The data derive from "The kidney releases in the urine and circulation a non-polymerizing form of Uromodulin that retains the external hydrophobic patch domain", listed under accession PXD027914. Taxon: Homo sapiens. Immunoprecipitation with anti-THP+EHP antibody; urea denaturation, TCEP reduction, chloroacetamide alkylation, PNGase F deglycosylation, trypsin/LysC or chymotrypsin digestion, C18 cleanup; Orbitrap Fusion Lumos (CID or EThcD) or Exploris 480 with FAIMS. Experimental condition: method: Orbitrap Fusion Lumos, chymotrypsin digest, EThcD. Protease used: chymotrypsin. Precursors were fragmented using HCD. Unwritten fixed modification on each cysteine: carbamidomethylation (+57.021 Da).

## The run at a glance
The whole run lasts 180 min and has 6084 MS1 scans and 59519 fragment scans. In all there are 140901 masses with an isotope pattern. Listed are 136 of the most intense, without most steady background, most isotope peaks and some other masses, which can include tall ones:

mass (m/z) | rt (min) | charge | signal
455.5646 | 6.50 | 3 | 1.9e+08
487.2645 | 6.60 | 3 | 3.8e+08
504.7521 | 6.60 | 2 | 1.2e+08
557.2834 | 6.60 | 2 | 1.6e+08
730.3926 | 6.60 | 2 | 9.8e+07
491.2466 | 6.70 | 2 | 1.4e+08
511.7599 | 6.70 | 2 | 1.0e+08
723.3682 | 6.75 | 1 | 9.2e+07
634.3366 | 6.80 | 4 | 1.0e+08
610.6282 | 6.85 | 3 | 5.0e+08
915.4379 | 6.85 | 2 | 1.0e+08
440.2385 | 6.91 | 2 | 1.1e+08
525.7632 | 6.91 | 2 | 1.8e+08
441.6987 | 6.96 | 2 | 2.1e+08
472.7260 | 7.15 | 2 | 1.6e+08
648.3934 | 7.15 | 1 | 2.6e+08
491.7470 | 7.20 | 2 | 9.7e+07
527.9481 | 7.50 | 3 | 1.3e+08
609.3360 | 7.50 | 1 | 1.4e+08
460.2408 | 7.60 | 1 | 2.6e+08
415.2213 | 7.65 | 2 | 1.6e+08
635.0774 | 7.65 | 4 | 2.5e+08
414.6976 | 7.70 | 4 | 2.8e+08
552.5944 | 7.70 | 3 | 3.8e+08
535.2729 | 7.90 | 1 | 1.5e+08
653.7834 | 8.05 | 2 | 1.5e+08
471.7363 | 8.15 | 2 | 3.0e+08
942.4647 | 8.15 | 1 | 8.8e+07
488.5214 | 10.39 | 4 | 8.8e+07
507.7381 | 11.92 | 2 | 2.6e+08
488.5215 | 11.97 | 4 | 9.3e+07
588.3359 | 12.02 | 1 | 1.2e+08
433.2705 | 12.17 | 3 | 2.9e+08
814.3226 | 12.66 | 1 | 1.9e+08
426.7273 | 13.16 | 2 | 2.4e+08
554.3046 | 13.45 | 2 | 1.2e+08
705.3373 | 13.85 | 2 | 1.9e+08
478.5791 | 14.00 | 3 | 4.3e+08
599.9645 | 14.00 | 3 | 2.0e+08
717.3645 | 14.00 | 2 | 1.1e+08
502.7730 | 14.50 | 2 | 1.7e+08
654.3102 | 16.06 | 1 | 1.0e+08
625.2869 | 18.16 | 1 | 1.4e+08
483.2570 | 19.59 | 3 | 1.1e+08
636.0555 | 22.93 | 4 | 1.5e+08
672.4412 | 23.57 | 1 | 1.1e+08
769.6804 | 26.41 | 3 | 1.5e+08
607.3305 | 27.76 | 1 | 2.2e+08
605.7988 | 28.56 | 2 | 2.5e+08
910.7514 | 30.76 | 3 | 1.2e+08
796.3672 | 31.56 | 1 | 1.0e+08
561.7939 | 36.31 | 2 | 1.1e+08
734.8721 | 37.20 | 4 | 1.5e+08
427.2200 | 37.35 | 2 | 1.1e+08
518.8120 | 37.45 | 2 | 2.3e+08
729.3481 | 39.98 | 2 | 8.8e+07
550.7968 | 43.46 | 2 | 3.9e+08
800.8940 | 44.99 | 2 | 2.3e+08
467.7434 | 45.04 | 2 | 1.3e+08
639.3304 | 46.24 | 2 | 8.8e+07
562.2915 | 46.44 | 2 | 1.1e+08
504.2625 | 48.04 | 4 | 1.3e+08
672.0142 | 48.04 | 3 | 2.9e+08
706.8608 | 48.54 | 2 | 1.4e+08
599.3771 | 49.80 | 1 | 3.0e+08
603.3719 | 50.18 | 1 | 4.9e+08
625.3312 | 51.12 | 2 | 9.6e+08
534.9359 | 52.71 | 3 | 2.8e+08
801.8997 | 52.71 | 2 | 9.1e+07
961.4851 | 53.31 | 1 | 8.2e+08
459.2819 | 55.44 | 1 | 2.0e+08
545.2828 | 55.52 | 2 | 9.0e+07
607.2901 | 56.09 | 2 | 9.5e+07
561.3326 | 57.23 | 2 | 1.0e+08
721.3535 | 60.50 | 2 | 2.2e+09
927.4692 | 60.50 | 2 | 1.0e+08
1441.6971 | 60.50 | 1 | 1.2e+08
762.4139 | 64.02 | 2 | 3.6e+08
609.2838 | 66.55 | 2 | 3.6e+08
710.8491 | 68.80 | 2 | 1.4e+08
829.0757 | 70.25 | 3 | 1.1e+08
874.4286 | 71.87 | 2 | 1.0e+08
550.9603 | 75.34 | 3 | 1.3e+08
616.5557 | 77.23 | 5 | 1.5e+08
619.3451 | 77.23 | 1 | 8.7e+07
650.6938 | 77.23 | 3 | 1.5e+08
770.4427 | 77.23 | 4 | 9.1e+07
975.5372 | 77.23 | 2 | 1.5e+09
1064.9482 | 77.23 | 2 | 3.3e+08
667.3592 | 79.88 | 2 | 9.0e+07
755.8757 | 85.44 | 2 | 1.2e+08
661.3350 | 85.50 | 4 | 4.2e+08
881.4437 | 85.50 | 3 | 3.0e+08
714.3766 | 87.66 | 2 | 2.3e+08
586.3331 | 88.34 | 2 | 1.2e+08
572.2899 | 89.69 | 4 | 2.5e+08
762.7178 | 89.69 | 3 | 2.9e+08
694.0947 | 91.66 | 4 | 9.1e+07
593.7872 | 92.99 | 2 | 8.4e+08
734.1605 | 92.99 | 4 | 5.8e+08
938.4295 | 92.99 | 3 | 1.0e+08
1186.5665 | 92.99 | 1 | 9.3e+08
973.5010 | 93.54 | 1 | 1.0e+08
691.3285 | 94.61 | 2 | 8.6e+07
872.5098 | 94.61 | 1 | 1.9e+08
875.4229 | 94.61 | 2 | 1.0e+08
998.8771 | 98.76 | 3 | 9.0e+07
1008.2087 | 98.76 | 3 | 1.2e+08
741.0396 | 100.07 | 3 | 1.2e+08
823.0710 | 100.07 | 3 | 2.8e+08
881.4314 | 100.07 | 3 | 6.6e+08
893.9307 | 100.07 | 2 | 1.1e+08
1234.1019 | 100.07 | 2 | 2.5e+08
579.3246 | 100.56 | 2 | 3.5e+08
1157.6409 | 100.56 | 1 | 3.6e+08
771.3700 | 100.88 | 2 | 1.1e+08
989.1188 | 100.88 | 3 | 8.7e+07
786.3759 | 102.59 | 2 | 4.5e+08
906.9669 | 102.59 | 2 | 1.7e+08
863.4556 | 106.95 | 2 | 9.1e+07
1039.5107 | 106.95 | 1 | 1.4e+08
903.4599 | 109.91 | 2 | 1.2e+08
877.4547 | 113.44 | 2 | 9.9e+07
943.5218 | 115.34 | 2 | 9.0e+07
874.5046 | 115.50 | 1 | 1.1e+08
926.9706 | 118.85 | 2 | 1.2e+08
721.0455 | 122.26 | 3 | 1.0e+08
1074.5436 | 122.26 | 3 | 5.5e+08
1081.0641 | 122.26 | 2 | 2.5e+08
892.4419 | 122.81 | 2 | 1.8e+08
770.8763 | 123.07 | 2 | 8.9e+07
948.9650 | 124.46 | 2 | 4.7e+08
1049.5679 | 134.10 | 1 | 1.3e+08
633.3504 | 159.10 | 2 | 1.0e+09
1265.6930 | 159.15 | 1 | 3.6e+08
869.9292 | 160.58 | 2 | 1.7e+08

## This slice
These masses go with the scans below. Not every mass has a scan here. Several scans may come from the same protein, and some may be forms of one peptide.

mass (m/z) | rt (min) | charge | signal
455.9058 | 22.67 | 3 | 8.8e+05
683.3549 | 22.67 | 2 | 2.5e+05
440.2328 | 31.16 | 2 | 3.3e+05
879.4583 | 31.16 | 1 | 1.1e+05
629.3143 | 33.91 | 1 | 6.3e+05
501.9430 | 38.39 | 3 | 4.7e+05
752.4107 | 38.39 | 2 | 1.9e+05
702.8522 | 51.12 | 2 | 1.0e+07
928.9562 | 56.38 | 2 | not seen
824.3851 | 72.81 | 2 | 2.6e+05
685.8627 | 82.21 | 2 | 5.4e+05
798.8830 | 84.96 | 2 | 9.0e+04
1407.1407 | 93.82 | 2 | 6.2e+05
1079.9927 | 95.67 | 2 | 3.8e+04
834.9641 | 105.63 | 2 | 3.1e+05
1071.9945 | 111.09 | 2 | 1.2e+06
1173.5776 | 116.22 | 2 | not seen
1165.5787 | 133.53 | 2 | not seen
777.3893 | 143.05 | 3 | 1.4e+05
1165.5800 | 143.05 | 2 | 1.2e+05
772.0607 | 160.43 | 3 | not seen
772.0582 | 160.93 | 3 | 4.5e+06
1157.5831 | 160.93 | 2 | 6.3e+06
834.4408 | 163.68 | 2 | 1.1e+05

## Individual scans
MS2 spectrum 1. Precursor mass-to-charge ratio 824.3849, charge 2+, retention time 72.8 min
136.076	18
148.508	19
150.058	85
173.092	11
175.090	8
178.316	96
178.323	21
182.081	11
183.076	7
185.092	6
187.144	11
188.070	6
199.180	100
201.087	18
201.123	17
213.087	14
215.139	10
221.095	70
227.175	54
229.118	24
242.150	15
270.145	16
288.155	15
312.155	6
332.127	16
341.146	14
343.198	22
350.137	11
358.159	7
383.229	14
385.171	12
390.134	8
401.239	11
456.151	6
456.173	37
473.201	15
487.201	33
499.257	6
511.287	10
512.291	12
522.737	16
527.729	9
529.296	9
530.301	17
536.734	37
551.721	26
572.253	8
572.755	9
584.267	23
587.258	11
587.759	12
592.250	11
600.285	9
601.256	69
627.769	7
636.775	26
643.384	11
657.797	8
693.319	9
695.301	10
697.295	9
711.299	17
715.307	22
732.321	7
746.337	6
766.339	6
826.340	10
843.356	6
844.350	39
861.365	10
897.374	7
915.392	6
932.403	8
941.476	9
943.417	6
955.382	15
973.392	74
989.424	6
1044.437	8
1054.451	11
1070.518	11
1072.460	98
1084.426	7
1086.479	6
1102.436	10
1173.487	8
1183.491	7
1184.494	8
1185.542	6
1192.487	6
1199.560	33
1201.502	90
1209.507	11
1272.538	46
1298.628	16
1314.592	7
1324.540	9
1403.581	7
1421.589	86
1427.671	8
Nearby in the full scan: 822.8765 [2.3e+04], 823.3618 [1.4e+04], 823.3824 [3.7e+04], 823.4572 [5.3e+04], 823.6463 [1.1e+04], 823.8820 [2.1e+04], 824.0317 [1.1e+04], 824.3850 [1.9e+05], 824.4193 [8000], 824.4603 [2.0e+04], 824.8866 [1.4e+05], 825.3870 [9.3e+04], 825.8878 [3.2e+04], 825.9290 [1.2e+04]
Best candidate: PDQDKMEEVEAMLL
Confidence in the match: 0.90
Alternative assignments: -
Fragment annotation: 185.092 -> a2, 213.087 -> b2, 227.175 -> y2-H2O, 332.127 -> int. EAM, 341.146 -> b3, 358.159 -> int. EEV, 390.134 -> int. MEE, 456.173 -> b4, 487.201 -> b8(2+), 527.729 -> b9-H2O(2+), 536.734 -> b9(2+), 584.267 -> b5, 592.250 -> b10-H2O(2+), 601.256 -> b10(2+), 627.769 -> b11-H2O(2+), 636.775 -> b11(2+), 697.295 -> b6-H2O, 715.307 -> b6, 826.340 -> b7-H2O, 844.350 -> b7, 955.382 -> b8-H2O, 973.392 -> b8, 1054.451 -> b9-H2O, 1072.460 -> b9, 1183.491 -> b10-H2O, 1184.494 -> b10-H2O iso1, 1201.502 -> b10, 1272.538 -> b11, 1403.581 -> b12

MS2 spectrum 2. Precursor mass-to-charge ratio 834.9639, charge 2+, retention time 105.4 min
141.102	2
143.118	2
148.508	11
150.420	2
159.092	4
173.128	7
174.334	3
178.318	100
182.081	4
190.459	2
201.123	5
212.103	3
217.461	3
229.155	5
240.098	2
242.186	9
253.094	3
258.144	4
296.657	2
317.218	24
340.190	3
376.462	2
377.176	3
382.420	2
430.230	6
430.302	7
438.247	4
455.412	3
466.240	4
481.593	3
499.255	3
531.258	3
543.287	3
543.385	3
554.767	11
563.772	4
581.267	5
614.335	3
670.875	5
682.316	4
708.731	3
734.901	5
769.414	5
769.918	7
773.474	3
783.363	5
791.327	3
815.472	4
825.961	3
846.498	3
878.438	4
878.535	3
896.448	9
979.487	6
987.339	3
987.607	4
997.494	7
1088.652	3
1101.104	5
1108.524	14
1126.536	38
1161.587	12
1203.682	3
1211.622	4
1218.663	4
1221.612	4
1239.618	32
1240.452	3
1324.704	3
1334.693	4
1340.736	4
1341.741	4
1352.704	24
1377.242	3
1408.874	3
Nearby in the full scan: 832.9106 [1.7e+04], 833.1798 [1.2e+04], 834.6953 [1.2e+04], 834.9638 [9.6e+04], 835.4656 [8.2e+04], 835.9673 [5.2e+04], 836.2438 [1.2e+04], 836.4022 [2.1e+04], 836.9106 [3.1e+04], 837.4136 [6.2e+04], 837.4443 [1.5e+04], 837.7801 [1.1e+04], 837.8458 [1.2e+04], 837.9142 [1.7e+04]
Best candidate: SLGAHN[Deamidated]TTLTEILKGL
Confidence in the match: 0.99
Alternative assignments: -
Source protein: Alpha-1-antichymotrypsin (SERPINA3, P01011)
Fragment annotation: 173.128 -> a2, 201.123 -> b2, 242.186 -> int. LK, 253.094 -> int. HN[Deamidated], 258.144 -> b3, 317.218 -> y3, 430.302 -> y4, 438.247 -> a5, 466.240 -> b5, 499.255 -> b10(2+), 543.385 -> y5, 554.767 -> b11-H2O(2+), 563.772 -> b11(2+), 581.267 -> b6, 670.875 -> y12(2+), 682.316 -> b7, 734.901 -> y14(2+), 769.414 -> b15(2+), 769.918 -> b15(2+) iso1, 773.474 -> y7, 783.363 -> b8, 825.961 -> parent-H2O(2+), 878.438 -> b9-H2O, 896.448 -> b9, 979.487 -> b10-H2O, 987.607 -> y9, 997.494 -> b10, 1088.652 -> y10, 1108.524 -> b11-H2O, 1126.536 -> b11, 1203.682 -> y11, 1211.622 -> a12, 1221.612 -> b12-H2O, 1239.618 -> b12, 1324.704 -> a13, 1334.693 -> b13-H2O, 1340.736 -> y12, 1341.741 -> y12 iso1, 1352.704 -> b13

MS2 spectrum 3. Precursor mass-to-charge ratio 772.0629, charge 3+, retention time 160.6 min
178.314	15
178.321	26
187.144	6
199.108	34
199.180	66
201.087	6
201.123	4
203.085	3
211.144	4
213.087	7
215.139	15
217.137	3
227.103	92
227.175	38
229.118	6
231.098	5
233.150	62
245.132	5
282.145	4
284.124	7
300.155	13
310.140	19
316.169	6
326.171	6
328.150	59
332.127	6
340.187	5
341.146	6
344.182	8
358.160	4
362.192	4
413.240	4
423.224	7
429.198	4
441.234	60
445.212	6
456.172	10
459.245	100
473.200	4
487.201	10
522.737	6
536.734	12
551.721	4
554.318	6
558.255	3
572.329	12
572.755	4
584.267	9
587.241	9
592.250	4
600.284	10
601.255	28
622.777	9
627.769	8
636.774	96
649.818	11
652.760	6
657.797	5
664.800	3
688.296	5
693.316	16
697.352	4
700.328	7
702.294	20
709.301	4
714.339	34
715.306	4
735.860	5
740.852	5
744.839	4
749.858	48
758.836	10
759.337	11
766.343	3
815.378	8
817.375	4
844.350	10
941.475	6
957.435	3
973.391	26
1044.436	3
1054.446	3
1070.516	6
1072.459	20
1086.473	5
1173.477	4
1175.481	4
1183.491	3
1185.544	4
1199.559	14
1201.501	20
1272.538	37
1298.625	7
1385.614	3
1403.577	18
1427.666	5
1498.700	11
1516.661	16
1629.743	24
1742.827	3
Best candidate: ILPDQDKMEEVEAMLLPETL
Confidence in the match: 0.90
Alternative assignments: -
Source protein: Alpha-1-antichymotrypsin (SERPINA3, P01011)
Fragment annotation: 199.180 -> a2, 215.139 -> y2-H2O, 227.175 -> b2, 233.150 -> y2, 282.145 -> int. VEA-H2O, 300.155 -> int. VEA, 310.140 -> int. PET-H2O, 316.169 -> int. AML, 326.171 -> int. LPD, 328.150 -> int. PET, 332.127 -> int. EAM, 340.187 -> int. LPE, 341.146 -> int. PDQ, 344.182 -> y3-H2O, 358.160 -> int. EEV, 362.192 -> y3, 429.198 -> int. EVEA, 441.234 -> y4-H2O, 445.212 -> int. EAML, 456.172 -> int. PDQD, 459.245 -> y4, 487.201 -> int. EEVE, 554.318 -> y5-H2O, 572.329 -> y5, 584.267 -> int. PDQDK, 600.284 -> b10(2+), 649.818 -> b11(2+), 714.339 -> b12(2+), 715.306 -> int. PDQDKM, 740.852 -> b13-H2O(2+), 749.858 -> b13(2+), 815.378 -> b14(2+), 941.475 -> b8, 1070.516 -> b9, 1199.559 -> b10, 1298.625 -> b11, 1427.666 -> b12, 1498.700 -> b13, 1629.743 -> b14, 1742.827 -> b15

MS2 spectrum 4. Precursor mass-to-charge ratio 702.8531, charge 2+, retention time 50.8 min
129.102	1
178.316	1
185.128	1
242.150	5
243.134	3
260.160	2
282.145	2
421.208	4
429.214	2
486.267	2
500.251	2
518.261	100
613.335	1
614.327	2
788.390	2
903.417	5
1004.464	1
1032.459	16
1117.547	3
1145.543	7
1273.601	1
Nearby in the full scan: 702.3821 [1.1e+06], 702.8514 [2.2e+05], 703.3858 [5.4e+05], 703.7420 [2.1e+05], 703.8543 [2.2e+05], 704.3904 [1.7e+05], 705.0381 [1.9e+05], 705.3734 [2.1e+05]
Best candidate: RTLN[Deamidated]QSSDELQL
Confidence in the match: 0.95
Alternative assignments: -
Source protein: Alpha-1-antichymotrypsin (SERPINA3, P01011)
Fragment annotation: 242.150 -> y2-H2O, 243.134 -> y2-NH3, 260.160 -> y2, 486.267 -> b4, 614.327 -> b5, 788.390 -> b7, 903.417 -> b8, 1004.464 -> a9, 1032.459 -> b9, 1117.547 -> a10, 1145.543 -> b10, 1273.601 -> b11

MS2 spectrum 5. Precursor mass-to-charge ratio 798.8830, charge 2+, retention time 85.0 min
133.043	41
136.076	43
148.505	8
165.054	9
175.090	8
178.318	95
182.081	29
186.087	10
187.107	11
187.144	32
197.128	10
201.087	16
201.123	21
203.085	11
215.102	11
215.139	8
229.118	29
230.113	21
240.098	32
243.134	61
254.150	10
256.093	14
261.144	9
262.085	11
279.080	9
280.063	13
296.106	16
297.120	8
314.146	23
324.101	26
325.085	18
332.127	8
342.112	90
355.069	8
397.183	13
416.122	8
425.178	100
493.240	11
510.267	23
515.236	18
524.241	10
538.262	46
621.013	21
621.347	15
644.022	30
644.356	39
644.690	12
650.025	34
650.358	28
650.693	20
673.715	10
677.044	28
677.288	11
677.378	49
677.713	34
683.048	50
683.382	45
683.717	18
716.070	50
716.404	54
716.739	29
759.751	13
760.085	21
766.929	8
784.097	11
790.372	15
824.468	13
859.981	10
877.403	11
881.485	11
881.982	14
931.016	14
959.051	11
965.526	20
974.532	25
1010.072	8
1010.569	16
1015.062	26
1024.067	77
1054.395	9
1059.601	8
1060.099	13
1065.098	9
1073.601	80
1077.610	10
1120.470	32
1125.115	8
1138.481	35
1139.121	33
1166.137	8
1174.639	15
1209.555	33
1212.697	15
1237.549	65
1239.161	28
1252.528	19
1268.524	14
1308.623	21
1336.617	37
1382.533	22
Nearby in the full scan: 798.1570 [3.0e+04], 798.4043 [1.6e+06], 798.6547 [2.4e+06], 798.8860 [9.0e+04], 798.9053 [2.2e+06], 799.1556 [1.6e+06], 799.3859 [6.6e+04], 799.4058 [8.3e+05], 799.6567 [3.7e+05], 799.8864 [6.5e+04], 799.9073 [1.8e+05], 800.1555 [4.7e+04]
Best candidate: FRDEELSCTVVEL
Confidence in the match: 0.90
Alternative assignments: -
Source protein: Alpha-1-antichymotrypsin (SERPINA3, P01011)
Fragment annotation: 133.043 -> imm. C(cam), 243.134 -> y2-H2O, 261.144 -> y2, 677.288 -> b5, 790.372 -> b6, 877.403 -> b7, 1120.470 -> b9-H2O, 1138.481 -> b9, 1209.555 -> a10, 1237.549 -> b10, 1308.623 -> a11, 1336.617 -> b11

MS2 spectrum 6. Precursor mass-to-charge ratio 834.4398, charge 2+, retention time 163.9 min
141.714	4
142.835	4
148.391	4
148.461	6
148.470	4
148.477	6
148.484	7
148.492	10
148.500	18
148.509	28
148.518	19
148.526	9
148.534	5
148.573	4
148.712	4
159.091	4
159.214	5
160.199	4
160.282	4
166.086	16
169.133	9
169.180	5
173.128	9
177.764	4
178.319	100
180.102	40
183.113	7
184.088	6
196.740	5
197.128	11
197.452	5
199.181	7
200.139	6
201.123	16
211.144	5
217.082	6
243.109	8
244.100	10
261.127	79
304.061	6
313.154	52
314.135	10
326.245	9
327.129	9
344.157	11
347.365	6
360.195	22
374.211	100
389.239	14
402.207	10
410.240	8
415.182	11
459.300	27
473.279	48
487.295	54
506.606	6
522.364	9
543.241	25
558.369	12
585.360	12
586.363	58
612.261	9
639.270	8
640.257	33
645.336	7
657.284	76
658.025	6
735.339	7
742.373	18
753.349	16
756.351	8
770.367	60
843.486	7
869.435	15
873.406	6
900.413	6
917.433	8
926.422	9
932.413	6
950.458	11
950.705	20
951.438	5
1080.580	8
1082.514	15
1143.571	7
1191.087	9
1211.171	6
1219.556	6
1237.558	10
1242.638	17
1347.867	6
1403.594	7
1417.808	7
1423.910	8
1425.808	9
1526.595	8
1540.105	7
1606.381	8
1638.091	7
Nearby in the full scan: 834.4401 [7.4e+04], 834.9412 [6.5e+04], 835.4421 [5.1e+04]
Best candidate: LM[Oxidation]IIVPTDTQNIFF
Confidence in the match: 0.99
Alternative assignments: -
Source protein: Alpha-1-antichymotrypsin (SERPINA3, P01011)
Fragment annotation: 166.086 -> y1, 197.128 -> b2-CH4SO, 261.127 -> b2, 313.154 -> y2, 314.135 -> int. PTD, 326.245 -> int. IIV, 344.157 -> int. TQN, 374.211 -> b3, 415.182 -> int. PTDT, 459.300 -> a4, 473.279 -> int. M[Oxidation]IIV, 487.295 -> b4, 522.364 -> b5-CH4SO, 543.241 -> int. PTDTQ, 558.369 -> a5, 586.363 -> b5, 657.284 -> int. PTDTQN, 1082.514 -> y9, 1242.638 -> b11

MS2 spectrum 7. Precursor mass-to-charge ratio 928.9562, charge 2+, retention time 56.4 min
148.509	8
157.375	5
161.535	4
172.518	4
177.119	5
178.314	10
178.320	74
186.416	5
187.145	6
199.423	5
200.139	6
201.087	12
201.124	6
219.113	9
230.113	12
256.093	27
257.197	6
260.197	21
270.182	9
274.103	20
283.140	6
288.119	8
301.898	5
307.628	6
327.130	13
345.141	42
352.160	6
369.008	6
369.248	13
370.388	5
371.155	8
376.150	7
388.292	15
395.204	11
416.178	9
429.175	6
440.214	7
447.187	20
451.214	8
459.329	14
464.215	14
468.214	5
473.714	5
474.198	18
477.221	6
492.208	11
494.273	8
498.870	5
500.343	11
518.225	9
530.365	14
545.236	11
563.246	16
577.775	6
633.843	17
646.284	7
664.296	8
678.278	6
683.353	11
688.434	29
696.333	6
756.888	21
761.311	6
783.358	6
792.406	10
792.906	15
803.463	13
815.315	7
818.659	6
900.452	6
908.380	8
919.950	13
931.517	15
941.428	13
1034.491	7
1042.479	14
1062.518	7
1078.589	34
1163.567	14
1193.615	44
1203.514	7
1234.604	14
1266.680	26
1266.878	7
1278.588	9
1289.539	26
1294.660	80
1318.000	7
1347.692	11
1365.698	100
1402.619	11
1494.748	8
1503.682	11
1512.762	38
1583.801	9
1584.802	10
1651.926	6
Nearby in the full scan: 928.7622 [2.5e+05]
Best candidate: GSEAFATDFQDSAAAKKL
Confidence in the match: 0.99
Alternative assignments: -
Source protein: Alpha-1-antichymotrypsin (SERPINA3, P01011)
Fragment annotation: 200.139 -> int. AK, 201.087 -> int. EA, 219.113 -> int. AF, 230.113 -> int. SAA, 256.093 -> b3-H2O, 257.197 -> int. KK, 260.197 -> y2, 274.103 -> b3, 288.119 -> int. SEA, 327.130 -> b4-H2O, 345.141 -> b4, 388.292 -> y3, 459.329 -> y4, 464.215 -> a5, 474.198 -> b5-H2O, 492.208 -> b5, 530.365 -> y5, 545.236 -> b6-H2O, 563.246 -> b6, 646.284 -> b7-H2O, 664.296 -> b7, 683.353 -> y13(2+), 688.434 -> y7, 756.888 -> y14(2+), 761.311 -> b8-H2O, 792.406 -> y15(2+), 792.906 -> y15(2+) iso1, 803.463 -> y8, 900.452 -> y17(2+), 908.380 -> b9-H2O, 919.950 -> parent-H2O(2+), 931.517 -> y9, 1078.589 -> y10, 1193.615 -> y11, 1294.660 -> y12, 1347.692 -> y13-H2O, 1365.698 -> y13, 1494.748 -> y14-H2O, 1512.762 -> y14, 1583.801 -> y15, 1584.802 -> y15 iso1

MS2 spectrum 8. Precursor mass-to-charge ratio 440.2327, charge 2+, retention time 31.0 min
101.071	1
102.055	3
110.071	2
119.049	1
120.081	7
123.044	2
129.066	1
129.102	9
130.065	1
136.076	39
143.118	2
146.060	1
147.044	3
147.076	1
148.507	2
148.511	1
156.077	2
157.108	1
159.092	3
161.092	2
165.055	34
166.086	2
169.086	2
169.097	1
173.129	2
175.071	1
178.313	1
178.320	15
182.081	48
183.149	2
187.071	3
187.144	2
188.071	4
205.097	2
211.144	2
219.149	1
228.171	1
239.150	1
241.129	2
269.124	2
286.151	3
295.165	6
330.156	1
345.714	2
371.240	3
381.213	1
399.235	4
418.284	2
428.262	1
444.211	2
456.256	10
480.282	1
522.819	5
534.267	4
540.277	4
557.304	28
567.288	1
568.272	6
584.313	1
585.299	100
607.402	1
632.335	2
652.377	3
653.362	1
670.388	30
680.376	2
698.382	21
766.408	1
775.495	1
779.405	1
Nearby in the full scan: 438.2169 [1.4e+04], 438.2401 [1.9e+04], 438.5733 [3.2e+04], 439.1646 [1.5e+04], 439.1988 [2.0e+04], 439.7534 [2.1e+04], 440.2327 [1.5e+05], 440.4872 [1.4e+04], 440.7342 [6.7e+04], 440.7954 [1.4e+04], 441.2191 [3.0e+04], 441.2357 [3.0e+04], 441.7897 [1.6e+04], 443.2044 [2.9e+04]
Best candidate: REIGELY
Confidence in the match: 0.99
Alternative assignments: -
Source protein: Alpha-1-antichymotrypsin (SERPINA3, P01011)
Fragment annotation: 102.055 -> imm. E, 136.076 -> imm. Y, 182.081 -> y1, 187.071 -> int. GE, 269.124 -> b2-NH3, 286.151 -> b2, 295.165 -> y2, 371.240 -> a3, 399.235 -> b3, 428.262 -> a4, 456.256 -> b4, 557.304 -> a5, 567.288 -> b5-H2O, 568.272 -> b5-NH3, 585.299 -> b5, 670.388 -> a6, 680.376 -> b6-H2O, 698.382 -> b6

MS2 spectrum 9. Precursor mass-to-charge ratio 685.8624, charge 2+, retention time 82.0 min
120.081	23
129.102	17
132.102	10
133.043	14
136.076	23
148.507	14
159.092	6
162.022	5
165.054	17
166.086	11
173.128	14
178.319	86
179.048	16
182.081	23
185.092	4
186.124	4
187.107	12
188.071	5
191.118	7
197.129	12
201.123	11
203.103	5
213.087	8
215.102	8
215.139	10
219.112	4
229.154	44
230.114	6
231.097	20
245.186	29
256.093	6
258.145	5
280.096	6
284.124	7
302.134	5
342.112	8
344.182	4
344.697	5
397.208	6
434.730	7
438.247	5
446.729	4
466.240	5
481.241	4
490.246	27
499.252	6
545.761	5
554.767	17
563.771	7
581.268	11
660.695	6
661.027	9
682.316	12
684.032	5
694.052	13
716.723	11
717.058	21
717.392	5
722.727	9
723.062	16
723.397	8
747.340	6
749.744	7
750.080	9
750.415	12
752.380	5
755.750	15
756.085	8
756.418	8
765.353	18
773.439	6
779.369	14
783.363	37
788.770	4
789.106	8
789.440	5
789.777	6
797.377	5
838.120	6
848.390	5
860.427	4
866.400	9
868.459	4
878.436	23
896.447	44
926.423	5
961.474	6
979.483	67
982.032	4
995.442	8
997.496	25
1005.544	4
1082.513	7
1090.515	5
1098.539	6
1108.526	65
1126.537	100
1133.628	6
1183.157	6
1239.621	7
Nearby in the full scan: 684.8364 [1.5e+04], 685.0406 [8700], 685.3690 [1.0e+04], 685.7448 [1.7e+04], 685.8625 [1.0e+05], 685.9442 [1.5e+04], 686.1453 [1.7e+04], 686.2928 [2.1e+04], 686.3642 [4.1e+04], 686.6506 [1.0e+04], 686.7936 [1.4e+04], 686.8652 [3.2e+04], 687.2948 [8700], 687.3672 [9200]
Compared with scan 2, this peptide measures about 298.20 Da lighter. Recurring here: scan 2's b7, b8, b9, b10, b10(2+), b11, b11(2+) and b12. Shifted by that mass: scan 2's y4 to 132.102 (y1 here), y5 to 245.186 (y2 here).
Best candidate: SLGAHN[Deamidated]TTLTEIL
Confidence in the match: 0.99
Alternative assignments: -
Source protein: Alpha-1-antichymotrypsin (SERPINA3, P01011)
Fragment annotation: 132.102 -> y1, 173.128 -> a2, 185.092 -> int. TT-H2O, 197.129 -> int. TL-H2O, 201.123 -> b2, 203.103 -> int. TT, 213.087 -> int. TE-H2O, 215.139 -> int. TL, 231.097 -> int. TE, 245.186 -> y2, 258.145 -> b3, 344.182 -> int. LTE, 438.247 -> a5, 466.240 -> b5, 490.246 -> b10-H2O(2+), 499.252 -> b10(2+), 554.767 -> b11-H2O(2+), 563.771 -> b11(2+), 581.268 -> b6, 682.316 -> b7, 765.353 -> b8-H2O, 783.363 -> b8, 878.436 -> b9-H2O, 896.447 -> b9, 979.483 -> b10-H2O, 997.496 -> b10, 1098.539 -> a11, 1108.526 -> b11-H2O, 1126.537 -> b11, 1239.621 -> b12

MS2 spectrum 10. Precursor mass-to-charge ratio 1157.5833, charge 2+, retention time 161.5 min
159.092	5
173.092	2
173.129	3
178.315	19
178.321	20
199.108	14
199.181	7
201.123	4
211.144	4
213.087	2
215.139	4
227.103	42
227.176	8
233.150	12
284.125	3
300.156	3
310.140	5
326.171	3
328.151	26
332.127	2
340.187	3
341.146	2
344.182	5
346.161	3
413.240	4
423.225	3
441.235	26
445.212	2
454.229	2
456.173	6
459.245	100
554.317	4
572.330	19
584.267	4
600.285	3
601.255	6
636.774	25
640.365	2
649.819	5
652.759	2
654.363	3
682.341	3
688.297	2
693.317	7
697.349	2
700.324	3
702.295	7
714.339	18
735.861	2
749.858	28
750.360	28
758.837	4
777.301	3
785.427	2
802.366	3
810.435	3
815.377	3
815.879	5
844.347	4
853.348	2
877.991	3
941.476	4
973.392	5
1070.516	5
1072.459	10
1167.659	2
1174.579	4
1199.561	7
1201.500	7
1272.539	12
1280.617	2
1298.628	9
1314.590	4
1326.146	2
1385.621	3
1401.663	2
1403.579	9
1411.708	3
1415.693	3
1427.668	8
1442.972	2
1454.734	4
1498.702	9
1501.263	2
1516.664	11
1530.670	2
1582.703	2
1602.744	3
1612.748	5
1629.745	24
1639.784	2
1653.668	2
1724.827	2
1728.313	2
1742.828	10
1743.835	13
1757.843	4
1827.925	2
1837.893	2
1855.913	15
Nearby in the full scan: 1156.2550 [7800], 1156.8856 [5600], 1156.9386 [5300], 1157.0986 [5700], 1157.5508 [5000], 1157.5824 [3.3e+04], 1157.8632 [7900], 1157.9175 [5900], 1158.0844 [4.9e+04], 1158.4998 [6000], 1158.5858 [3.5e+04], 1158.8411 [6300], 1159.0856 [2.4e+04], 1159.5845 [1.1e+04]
Same neutral mass as scan 3, at another charge. Shared peaks include that scan's b13, b13(2+), b14, b14(2+), b15, y2, y4 and y5.
Best candidate: ILPDQDKMEEVEAMLLPETL
Confidence in the match: 0.99
Alternative assignments: -
Source protein: Alpha-1-antichymotrypsin (SERPINA3, P01011)
Fragment annotation: 199.108 -> int. PE-CO, 199.181 -> a2, 211.144 -> int. LP, 213.087 -> int. PD, 215.139 -> y2-H2O, 227.103 -> int. PE, 227.176 -> b2, 233.150 -> y2, 300.156 -> int. VEA, 310.140 -> int. PET-H2O, 326.171 -> int. LPD, 328.151 -> int. PET, 332.127 -> int. EAM, 340.187 -> int. LPE, 341.146 -> int. PDQ, 344.182 -> y3-H2O, 441.235 -> y4-H2O, 445.212 -> int. EAML, 454.229 -> int. LPDQ, 456.173 -> int. PDQD, 459.245 -> y4, 554.317 -> y5-H2O, 572.330 -> y5, 584.267 -> int. PDQDK, 600.285 -> b10(2+), 649.819 -> b11(2+), 682.341 -> b6, 714.339 -> b12(2+), 749.858 -> b13(2+), 750.360 -> b13(2+) iso1, 810.435 -> b7, 815.377 -> b14(2+), 815.879 -> b14(2+) iso1, 941.476 -> b8, 1070.516 -> b9, 1199.561 -> b10, 1280.617 -> b11-H2O, 1298.628 -> b11, 1427.668 -> b12, 1498.702 -> b13, 1629.745 -> b14, 1724.827 -> b15-H2O, 1742.828 -> b15, 1743.835 -> b15 iso1, 1827.925 -> a16, 1837.893 -> b16-H2O, 1855.913 -> b16

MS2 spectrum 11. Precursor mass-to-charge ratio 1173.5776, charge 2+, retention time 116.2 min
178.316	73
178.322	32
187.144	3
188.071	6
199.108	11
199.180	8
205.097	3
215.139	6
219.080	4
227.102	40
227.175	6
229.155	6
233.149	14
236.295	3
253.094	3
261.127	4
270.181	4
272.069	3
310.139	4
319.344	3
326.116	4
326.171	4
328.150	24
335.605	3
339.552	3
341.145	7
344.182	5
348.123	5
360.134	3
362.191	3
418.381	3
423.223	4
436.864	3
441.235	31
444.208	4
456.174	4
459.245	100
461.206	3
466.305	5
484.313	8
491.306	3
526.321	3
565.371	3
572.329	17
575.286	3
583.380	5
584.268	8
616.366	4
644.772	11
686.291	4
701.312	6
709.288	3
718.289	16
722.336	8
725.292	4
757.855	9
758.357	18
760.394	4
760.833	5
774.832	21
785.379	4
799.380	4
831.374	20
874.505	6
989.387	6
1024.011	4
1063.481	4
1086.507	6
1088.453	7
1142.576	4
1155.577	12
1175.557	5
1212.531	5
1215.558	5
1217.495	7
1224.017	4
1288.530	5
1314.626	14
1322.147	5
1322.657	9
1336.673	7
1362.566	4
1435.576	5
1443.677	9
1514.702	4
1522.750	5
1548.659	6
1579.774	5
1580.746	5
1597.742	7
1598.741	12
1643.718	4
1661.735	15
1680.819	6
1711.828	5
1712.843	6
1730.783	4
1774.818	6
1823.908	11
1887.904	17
Against scan 3, the neutral mass is about 31.97 Da heavier. The peaks in common include that scan's b2, y2, y3, y4 and y5. Moved by the same mass, divided by the ion's charge: that scan's b14 to 1661.735, b14(2+) to 831.374, b15 to 1774.818.
Best candidate: ILPDQDKM[Oxidation]EEVEAM[Oxidation]LLPETL
Confidence in the match: 0.99
Alternative assignments: -
Source protein: Alpha-1-antichymotrypsin (SERPINA3, P01011)
Fragment annotation: 199.180 -> a2, 215.139 -> y2-H2O, 227.175 -> b2, 233.149 -> y2, 310.139 -> int. PET-H2O, 326.171 -> int. LPD, 328.150 -> int. PET, 341.145 -> int. PDQ, 344.182 -> y3-H2O, 348.123 -> int. EAM[Oxidation], 362.191 -> y3, 441.235 -> y4-H2O, 456.174 -> int. PDQD, 459.245 -> y4, 461.206 -> int. EAM[Oxidation]L, 572.329 -> y5, 584.268 -> int. PDQDK, 722.336 -> b12(2+), 757.855 -> b13(2+), 831.374 -> b14(2+), 1086.507 -> b9, 1215.558 -> b10, 1314.626 -> b11, 1443.677 -> b12, 1514.702 -> b13, 1597.742 -> b14-CH4SO, 1598.741 -> b14-CH4SO iso1, 1643.718 -> b14-H2O, 1661.735 -> b14, 1774.818 -> b15, 1823.908 -> b16-CH4SO, 1887.904 -> b16

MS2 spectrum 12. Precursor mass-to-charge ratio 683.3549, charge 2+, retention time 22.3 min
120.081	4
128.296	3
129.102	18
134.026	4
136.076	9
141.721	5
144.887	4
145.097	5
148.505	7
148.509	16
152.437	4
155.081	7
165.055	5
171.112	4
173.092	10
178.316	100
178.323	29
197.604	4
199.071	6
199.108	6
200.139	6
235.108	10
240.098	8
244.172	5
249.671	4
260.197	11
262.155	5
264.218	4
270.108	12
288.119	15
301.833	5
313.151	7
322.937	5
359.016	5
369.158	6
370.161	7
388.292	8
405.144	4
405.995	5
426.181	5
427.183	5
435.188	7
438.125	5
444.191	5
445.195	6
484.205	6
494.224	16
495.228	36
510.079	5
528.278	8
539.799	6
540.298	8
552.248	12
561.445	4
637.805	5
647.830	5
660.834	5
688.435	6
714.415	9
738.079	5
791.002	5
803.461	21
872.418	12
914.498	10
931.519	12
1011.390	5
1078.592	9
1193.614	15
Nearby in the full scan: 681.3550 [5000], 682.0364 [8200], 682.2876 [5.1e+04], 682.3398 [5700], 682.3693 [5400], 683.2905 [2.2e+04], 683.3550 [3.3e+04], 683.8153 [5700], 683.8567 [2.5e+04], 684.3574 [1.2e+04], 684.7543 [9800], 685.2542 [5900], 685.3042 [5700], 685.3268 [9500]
Compared with scan 7, this peptide measures about 491.20 Da lighter. The peaks in common include scan 7's y2, y3, y7, y8, y9, y10 and y11. Moved by the same mass: scan 7's b7 to 173.092 (b2 here).
Best candidate: ATDFQDSAAAKKL
Confidence in the match: 0.99
Alternative assignments: -
Source protein: Alpha-1-antichymotrypsin (SERPINA3, P01011)
Fragment annotation: 120.081 -> imm. F, 145.097 -> a2, 155.081 -> b2-H2O, 173.092 -> b2, 260.197 -> y2, 270.108 -> b3-H2O, 288.119 -> b3, 388.292 -> y3, 435.188 -> b4, 539.799 -> y10(2+), 647.830 -> y12(2+), 688.435 -> y7, 803.461 -> y8, 914.498 -> y9-NH3, 931.519 -> y9, 1078.592 -> y10, 1193.614 -> y11

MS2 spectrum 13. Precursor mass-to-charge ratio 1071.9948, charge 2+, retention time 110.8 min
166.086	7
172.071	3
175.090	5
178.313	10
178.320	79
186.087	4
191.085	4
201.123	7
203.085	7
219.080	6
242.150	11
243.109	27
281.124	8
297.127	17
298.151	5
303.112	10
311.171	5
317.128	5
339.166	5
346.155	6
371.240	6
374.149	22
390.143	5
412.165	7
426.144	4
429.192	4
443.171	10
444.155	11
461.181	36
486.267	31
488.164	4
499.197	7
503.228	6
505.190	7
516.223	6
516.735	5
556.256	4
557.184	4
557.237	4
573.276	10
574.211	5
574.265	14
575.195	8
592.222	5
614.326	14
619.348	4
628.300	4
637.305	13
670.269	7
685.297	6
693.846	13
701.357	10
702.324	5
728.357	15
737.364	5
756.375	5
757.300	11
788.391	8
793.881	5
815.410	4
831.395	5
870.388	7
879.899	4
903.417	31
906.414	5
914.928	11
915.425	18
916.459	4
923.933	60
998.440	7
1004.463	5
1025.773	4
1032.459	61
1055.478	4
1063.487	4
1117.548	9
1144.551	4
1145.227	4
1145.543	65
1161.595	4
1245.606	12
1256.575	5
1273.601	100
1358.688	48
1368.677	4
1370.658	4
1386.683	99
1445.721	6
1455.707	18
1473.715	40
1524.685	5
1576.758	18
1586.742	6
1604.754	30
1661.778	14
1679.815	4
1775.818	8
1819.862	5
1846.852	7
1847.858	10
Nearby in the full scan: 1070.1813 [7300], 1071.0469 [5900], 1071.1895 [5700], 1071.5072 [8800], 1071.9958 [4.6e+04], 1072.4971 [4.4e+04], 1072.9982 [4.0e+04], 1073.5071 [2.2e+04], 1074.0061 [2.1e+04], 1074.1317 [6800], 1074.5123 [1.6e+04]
Relative to scan 4, this peptide measures about 738.28 Da heavier. The peaks in common include scan 4's b4, b5, b7, b8, b9, b10 and b11. Shifted by that mass: that scan's y2 to 998.440 (y9 here).
Best candidate: RTLN[Deamidated]QSSDELQLSMGNAMF
Confidence in the match: 0.95
Alternative assignments: -
Source protein: Alpha-1-antichymotrypsin (SERPINA3, P01011)
Fragment annotation: 166.086 -> y1, 172.071 -> int. GN, 175.090 -> int. AM-CO, 186.087 -> int. NA, 191.085 -> int. SM-CO, 201.123 -> int. LS, 203.085 -> int. AM, 219.080 -> int. SM, 242.150 -> int. LQ, 243.109 -> int. GNA, 297.127 -> y2, 303.112 -> int. MGN, 317.128 -> int. NAM, 371.240 -> b3, 374.149 -> int. MGNA, 390.143 -> int. SMGN, 486.267 -> b4, 516.735 -> b9(2+), 573.276 -> b10(2+), 614.326 -> b5, 628.300 -> b11-H2O(2+), 637.305 -> b11(2+), 670.269 -> y6, 693.846 -> b12(2+), 701.357 -> b6, 728.357 -> b13-H2O(2+), 737.364 -> b13(2+), 757.300 -> y7, 788.391 -> b7, 793.881 -> b14-H2O(2+), 831.395 -> b15(2+), 870.388 -> y8, 879.899 -> b16-NH3(2+), 903.417 -> b8, 914.928 -> b17-H2O(2+), 915.425 -> b17-NH3(2+), 923.933 -> b17(2+), 998.440 -> y9, 1004.463 -> a9, 1032.459 -> b9, 1063.487 -> parent-NH3(2+), 1117.548 -> a10, 1145.543 -> b10, 1245.606 -> a11, 1256.575 -> b11-NH3, 1273.601 -> b11, 1358.688 -> a12, 1368.677 -> b12-H2O, 1386.683 -> b12, 1445.721 -> a13, 1455.707 -> b13-H2O, 1473.715 -> b13, 1576.758 -> a14, 1586.742 -> b14-H2O, 1604.754 -> b14, 1661.778 -> b15, 1775.818 -> b16, 1846.852 -> b17, 1847.858 -> b17 iso1

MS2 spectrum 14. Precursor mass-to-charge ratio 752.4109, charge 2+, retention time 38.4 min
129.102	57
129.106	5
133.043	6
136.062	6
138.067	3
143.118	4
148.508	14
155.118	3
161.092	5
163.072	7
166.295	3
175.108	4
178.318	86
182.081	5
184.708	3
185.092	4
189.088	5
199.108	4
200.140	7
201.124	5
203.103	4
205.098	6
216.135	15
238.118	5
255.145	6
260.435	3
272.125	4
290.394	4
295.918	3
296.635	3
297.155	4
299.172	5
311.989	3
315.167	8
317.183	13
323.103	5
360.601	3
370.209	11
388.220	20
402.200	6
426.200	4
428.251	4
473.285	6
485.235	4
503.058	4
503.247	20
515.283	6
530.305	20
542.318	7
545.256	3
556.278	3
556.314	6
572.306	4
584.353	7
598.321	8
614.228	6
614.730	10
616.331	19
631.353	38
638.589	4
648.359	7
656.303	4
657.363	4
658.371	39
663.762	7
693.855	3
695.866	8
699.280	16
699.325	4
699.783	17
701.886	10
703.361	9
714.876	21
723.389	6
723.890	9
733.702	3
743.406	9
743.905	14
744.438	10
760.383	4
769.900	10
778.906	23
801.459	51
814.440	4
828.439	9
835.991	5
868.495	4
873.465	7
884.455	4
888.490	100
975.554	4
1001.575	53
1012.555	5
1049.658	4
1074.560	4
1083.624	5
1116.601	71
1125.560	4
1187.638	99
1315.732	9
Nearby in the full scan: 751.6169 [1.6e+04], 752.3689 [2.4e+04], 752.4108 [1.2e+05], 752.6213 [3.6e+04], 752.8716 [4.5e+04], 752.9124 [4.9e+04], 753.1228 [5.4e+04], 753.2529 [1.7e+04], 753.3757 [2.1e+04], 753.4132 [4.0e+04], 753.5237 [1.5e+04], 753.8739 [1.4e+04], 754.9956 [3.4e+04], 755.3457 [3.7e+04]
Best candidate: TSKADLSGITGARNL
Confidence in the match: 0.99
Alternative assignments: -
Source protein: Alpha-1-antichymotrypsin (SERPINA3, P01011)
Fragment annotation: 161.092 -> a2, 189.088 -> b2, 200.140 -> int. KA, 201.124 -> int. LS, 216.135 -> int. SK, 299.172 -> b3-H2O, 315.167 -> int. KAD, 317.183 -> b3, 370.209 -> b4-H2O, 388.220 -> b4, 402.200 -> int. SKAD, 428.251 -> int. KADL, 473.285 -> y4, 485.235 -> b5-H2O, 503.247 -> b5, 530.305 -> y5, 598.321 -> b6-H2O, 616.331 -> b6, 631.353 -> y6, 658.371 -> y13(2+), 701.886 -> y14(2+), 703.361 -> b7, 743.406 -> parent-H2O(2+), 743.905 -> parent-H2O(2+) iso1, 744.438 -> y7, 760.383 -> b8, 801.459 -> y8, 873.465 -> b9, 888.490 -> y9, 1001.575 -> y10, 1116.601 -> y11, 1187.638 -> y12, 1315.732 -> y13

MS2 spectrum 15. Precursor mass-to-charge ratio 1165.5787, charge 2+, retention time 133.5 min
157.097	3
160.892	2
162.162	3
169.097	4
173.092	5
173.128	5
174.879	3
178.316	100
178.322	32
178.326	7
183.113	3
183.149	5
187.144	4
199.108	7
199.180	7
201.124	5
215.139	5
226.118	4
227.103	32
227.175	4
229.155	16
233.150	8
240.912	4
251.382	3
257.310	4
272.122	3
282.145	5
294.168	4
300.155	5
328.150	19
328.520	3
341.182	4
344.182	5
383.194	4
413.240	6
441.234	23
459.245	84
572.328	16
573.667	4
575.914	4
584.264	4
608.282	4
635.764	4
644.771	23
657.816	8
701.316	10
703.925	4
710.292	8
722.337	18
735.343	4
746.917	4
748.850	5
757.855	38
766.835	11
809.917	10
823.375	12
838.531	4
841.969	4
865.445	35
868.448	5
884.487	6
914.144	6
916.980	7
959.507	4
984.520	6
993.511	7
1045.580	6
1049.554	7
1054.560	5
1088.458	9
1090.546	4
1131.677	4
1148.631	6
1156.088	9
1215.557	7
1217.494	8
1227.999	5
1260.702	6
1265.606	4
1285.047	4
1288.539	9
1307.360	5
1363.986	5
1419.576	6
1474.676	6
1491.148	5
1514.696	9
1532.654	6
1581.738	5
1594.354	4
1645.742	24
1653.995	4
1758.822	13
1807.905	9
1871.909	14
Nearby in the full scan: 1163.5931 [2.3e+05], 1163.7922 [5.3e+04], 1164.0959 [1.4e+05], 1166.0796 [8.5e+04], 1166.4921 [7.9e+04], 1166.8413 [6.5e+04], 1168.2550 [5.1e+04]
Compared with scan 11, the neutral mass is about 16.00 Da lighter. The peaks in common include scan 11's b2, b10, b12(2+), b13, b13(2+), y2, y4 and y5. Shifted by that mass, divided by the ion's charge: that scan's b14 to 1645.742, b14(2+) to 823.375, b15 to 1758.822, b16 to 1871.909.
Best candidate: ILPDQDKM[Oxidation]EEVEAMLLPETL
Confidence in the match: 0.90
Alternative assignments: -
Source protein: Alpha-1-antichymotrypsin (SERPINA3, P01011)
Fragment annotation: 199.180 -> a2, 215.139 -> y2-H2O, 227.175 -> b2, 233.150 -> y2, 282.145 -> int. VEA-H2O, 300.155 -> int. VEA, 328.150 -> int. PET, 344.182 -> y3-H2O, 441.234 -> y4-H2O, 459.245 -> y4, 572.328 -> y5, 584.264 -> int. PDQDK, 608.282 -> b10(2+), 657.816 -> b11(2+), 722.337 -> b12(2+), 748.850 -> b13-H2O(2+), 757.855 -> b13(2+), 823.375 -> b14(2+), 1215.557 -> b10, 1514.696 -> b13, 1581.738 -> b14-CH4SO, 1645.742 -> b14, 1758.822 -> b15, 1807.905 -> b16-CH4SO, 1871.909 -> b16

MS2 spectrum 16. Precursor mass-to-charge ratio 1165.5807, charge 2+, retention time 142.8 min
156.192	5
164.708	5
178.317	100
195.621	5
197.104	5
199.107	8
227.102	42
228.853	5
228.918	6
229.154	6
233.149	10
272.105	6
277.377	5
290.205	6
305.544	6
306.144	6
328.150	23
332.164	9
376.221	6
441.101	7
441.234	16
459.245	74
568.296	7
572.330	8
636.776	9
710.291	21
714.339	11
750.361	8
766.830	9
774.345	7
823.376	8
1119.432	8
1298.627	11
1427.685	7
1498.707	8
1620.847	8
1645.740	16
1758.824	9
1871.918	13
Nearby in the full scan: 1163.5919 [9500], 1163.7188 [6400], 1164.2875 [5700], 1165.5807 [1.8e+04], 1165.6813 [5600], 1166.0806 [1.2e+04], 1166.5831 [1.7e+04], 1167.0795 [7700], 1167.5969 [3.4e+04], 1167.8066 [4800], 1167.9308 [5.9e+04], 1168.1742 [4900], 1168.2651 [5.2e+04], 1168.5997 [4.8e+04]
The same precursor as scan 15, but 9 min later. A modification may sit on another residue here, which would move the fragments between the two sites. Shared peaks include that scan's b14, b14(2+), b15, b16, y2, y4 and y5.
Best candidate: ILPDQDKMEEVEAM[Oxidation]LLPETL
Confidence in the match: 0.90
Alternative assignments: -
Source protein: Alpha-1-antichymotrypsin (SERPINA3, P01011)
Fragment annotation: 233.149 -> y2, 328.150 -> int. PET, 332.164 -> int. AM[Oxidation]L, 441.234 -> y4-H2O, 459.245 -> y4, 572.330 -> y5, 714.339 -> b12(2+), 823.376 -> b14(2+), 1298.627 -> b11, 1427.685 -> b12, 1498.707 -> b13, 1645.740 -> b14, 1758.824 -> b15, 1871.918 -> b16

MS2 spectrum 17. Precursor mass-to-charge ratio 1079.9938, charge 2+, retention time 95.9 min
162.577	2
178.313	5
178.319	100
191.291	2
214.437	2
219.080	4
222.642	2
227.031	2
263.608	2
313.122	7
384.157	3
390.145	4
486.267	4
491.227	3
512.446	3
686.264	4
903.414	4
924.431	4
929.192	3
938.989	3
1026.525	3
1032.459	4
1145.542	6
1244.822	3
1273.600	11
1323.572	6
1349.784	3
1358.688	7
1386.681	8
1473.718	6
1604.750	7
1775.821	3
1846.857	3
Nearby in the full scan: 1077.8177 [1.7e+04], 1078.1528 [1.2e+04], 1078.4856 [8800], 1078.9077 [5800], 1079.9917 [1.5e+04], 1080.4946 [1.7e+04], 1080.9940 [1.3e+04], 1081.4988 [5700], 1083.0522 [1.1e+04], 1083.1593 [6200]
Compared with scan 13, the neutral mass is about 16.00 Da heavier. Recurring here: that scan's b9, b10, b11, b12, b13, b14, b16 and b17. Moved by the same mass: scan 13's y2 to 313.122, y6 to 686.264.
Best candidate: RTLN[Deamidated]QSSDELQLSMGNAM[Oxidation]F
Confidence in the match: 0.90
Alternative assignments: -
Source protein: Alpha-1-antichymotrypsin (SERPINA3, P01011)
Fragment annotation: 313.122 -> y2, 384.157 -> y3, 390.145 -> int. SMGN, 486.267 -> b4, 491.227 -> y5-CH4SO, 686.264 -> y6, 903.414 -> b8, 1032.459 -> b9, 1145.542 -> b10, 1273.600 -> b11, 1358.688 -> a12, 1386.681 -> b12, 1473.718 -> b13, 1604.750 -> b14, 1775.821 -> b16, 1846.857 -> b17

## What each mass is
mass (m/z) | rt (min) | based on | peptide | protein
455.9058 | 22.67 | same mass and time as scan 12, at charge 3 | ATDFQDSAAAKKL | SERPINA3
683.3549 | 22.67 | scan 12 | ATDFQDSAAAKKL | SERPINA3
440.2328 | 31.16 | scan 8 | REIGELY | SERPINA3
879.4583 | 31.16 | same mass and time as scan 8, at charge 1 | REIGELY | SERPINA3
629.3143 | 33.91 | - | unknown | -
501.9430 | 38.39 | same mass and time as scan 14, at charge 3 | TSKADLSGITGARNL | SERPINA3
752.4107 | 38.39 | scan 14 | TSKADLSGITGARNL | SERPINA3
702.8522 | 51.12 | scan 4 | RTLN[Deamidated]QSSDELQL | SERPINA3
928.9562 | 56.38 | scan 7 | GSEAFATDFQDSAAAKKL | SERPINA3
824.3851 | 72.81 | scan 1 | PDQDKMEEVEAMLL | -
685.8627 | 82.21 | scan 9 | SLGAHN[Deamidated]TTLTEIL | SERPINA3
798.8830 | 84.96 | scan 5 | FRDEELSCTVVEL | SERPINA3
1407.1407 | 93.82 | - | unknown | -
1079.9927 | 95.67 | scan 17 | RTLN[Deamidated]QSSDELQLSMGNAM[Oxidation]F | SERPINA3
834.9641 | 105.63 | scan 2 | SLGAHN[Deamidated]TTLTEILKGL | SERPINA3
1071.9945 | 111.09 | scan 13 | RTLN[Deamidated]QSSDELQLSMGNAMF | SERPINA3
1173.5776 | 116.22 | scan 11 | ILPDQDKM[Oxidation]EEVEAM[Oxidation]LLPETL | SERPINA3
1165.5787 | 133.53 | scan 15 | ILPDQDKM[Oxidation]EEVEAMLLPETL | SERPINA3
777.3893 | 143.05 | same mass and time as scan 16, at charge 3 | ILPDQDKMEEVEAM[Oxidation]LLPETL | SERPINA3
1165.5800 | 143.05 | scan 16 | ILPDQDKMEEVEAM[Oxidation]LLPETL | SERPINA3
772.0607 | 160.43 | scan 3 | ILPDQDKMEEVEAMLLPETL | SERPINA3
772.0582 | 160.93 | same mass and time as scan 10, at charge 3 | ILPDQDKMEEVEAMLLPETL | SERPINA3
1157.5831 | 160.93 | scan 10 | ILPDQDKMEEVEAMLLPETL | SERPINA3
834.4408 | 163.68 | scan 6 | LM[Oxidation]IIVPTDTQNIFF | SERPINA3

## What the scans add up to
- Scans 2, 3, 4, 5, 6, 7, 8, 9, 10, 11, 12, 13, 14, 15, 16 and 17: 11 peptides of Alpha-1-antichymotrypsin (SERPINA3, P01011). These scans cover residues 88-103, 124-142, 162-179, 254-266, 277-296, 306-312, 338-352 and 400-413 of its 423 residues.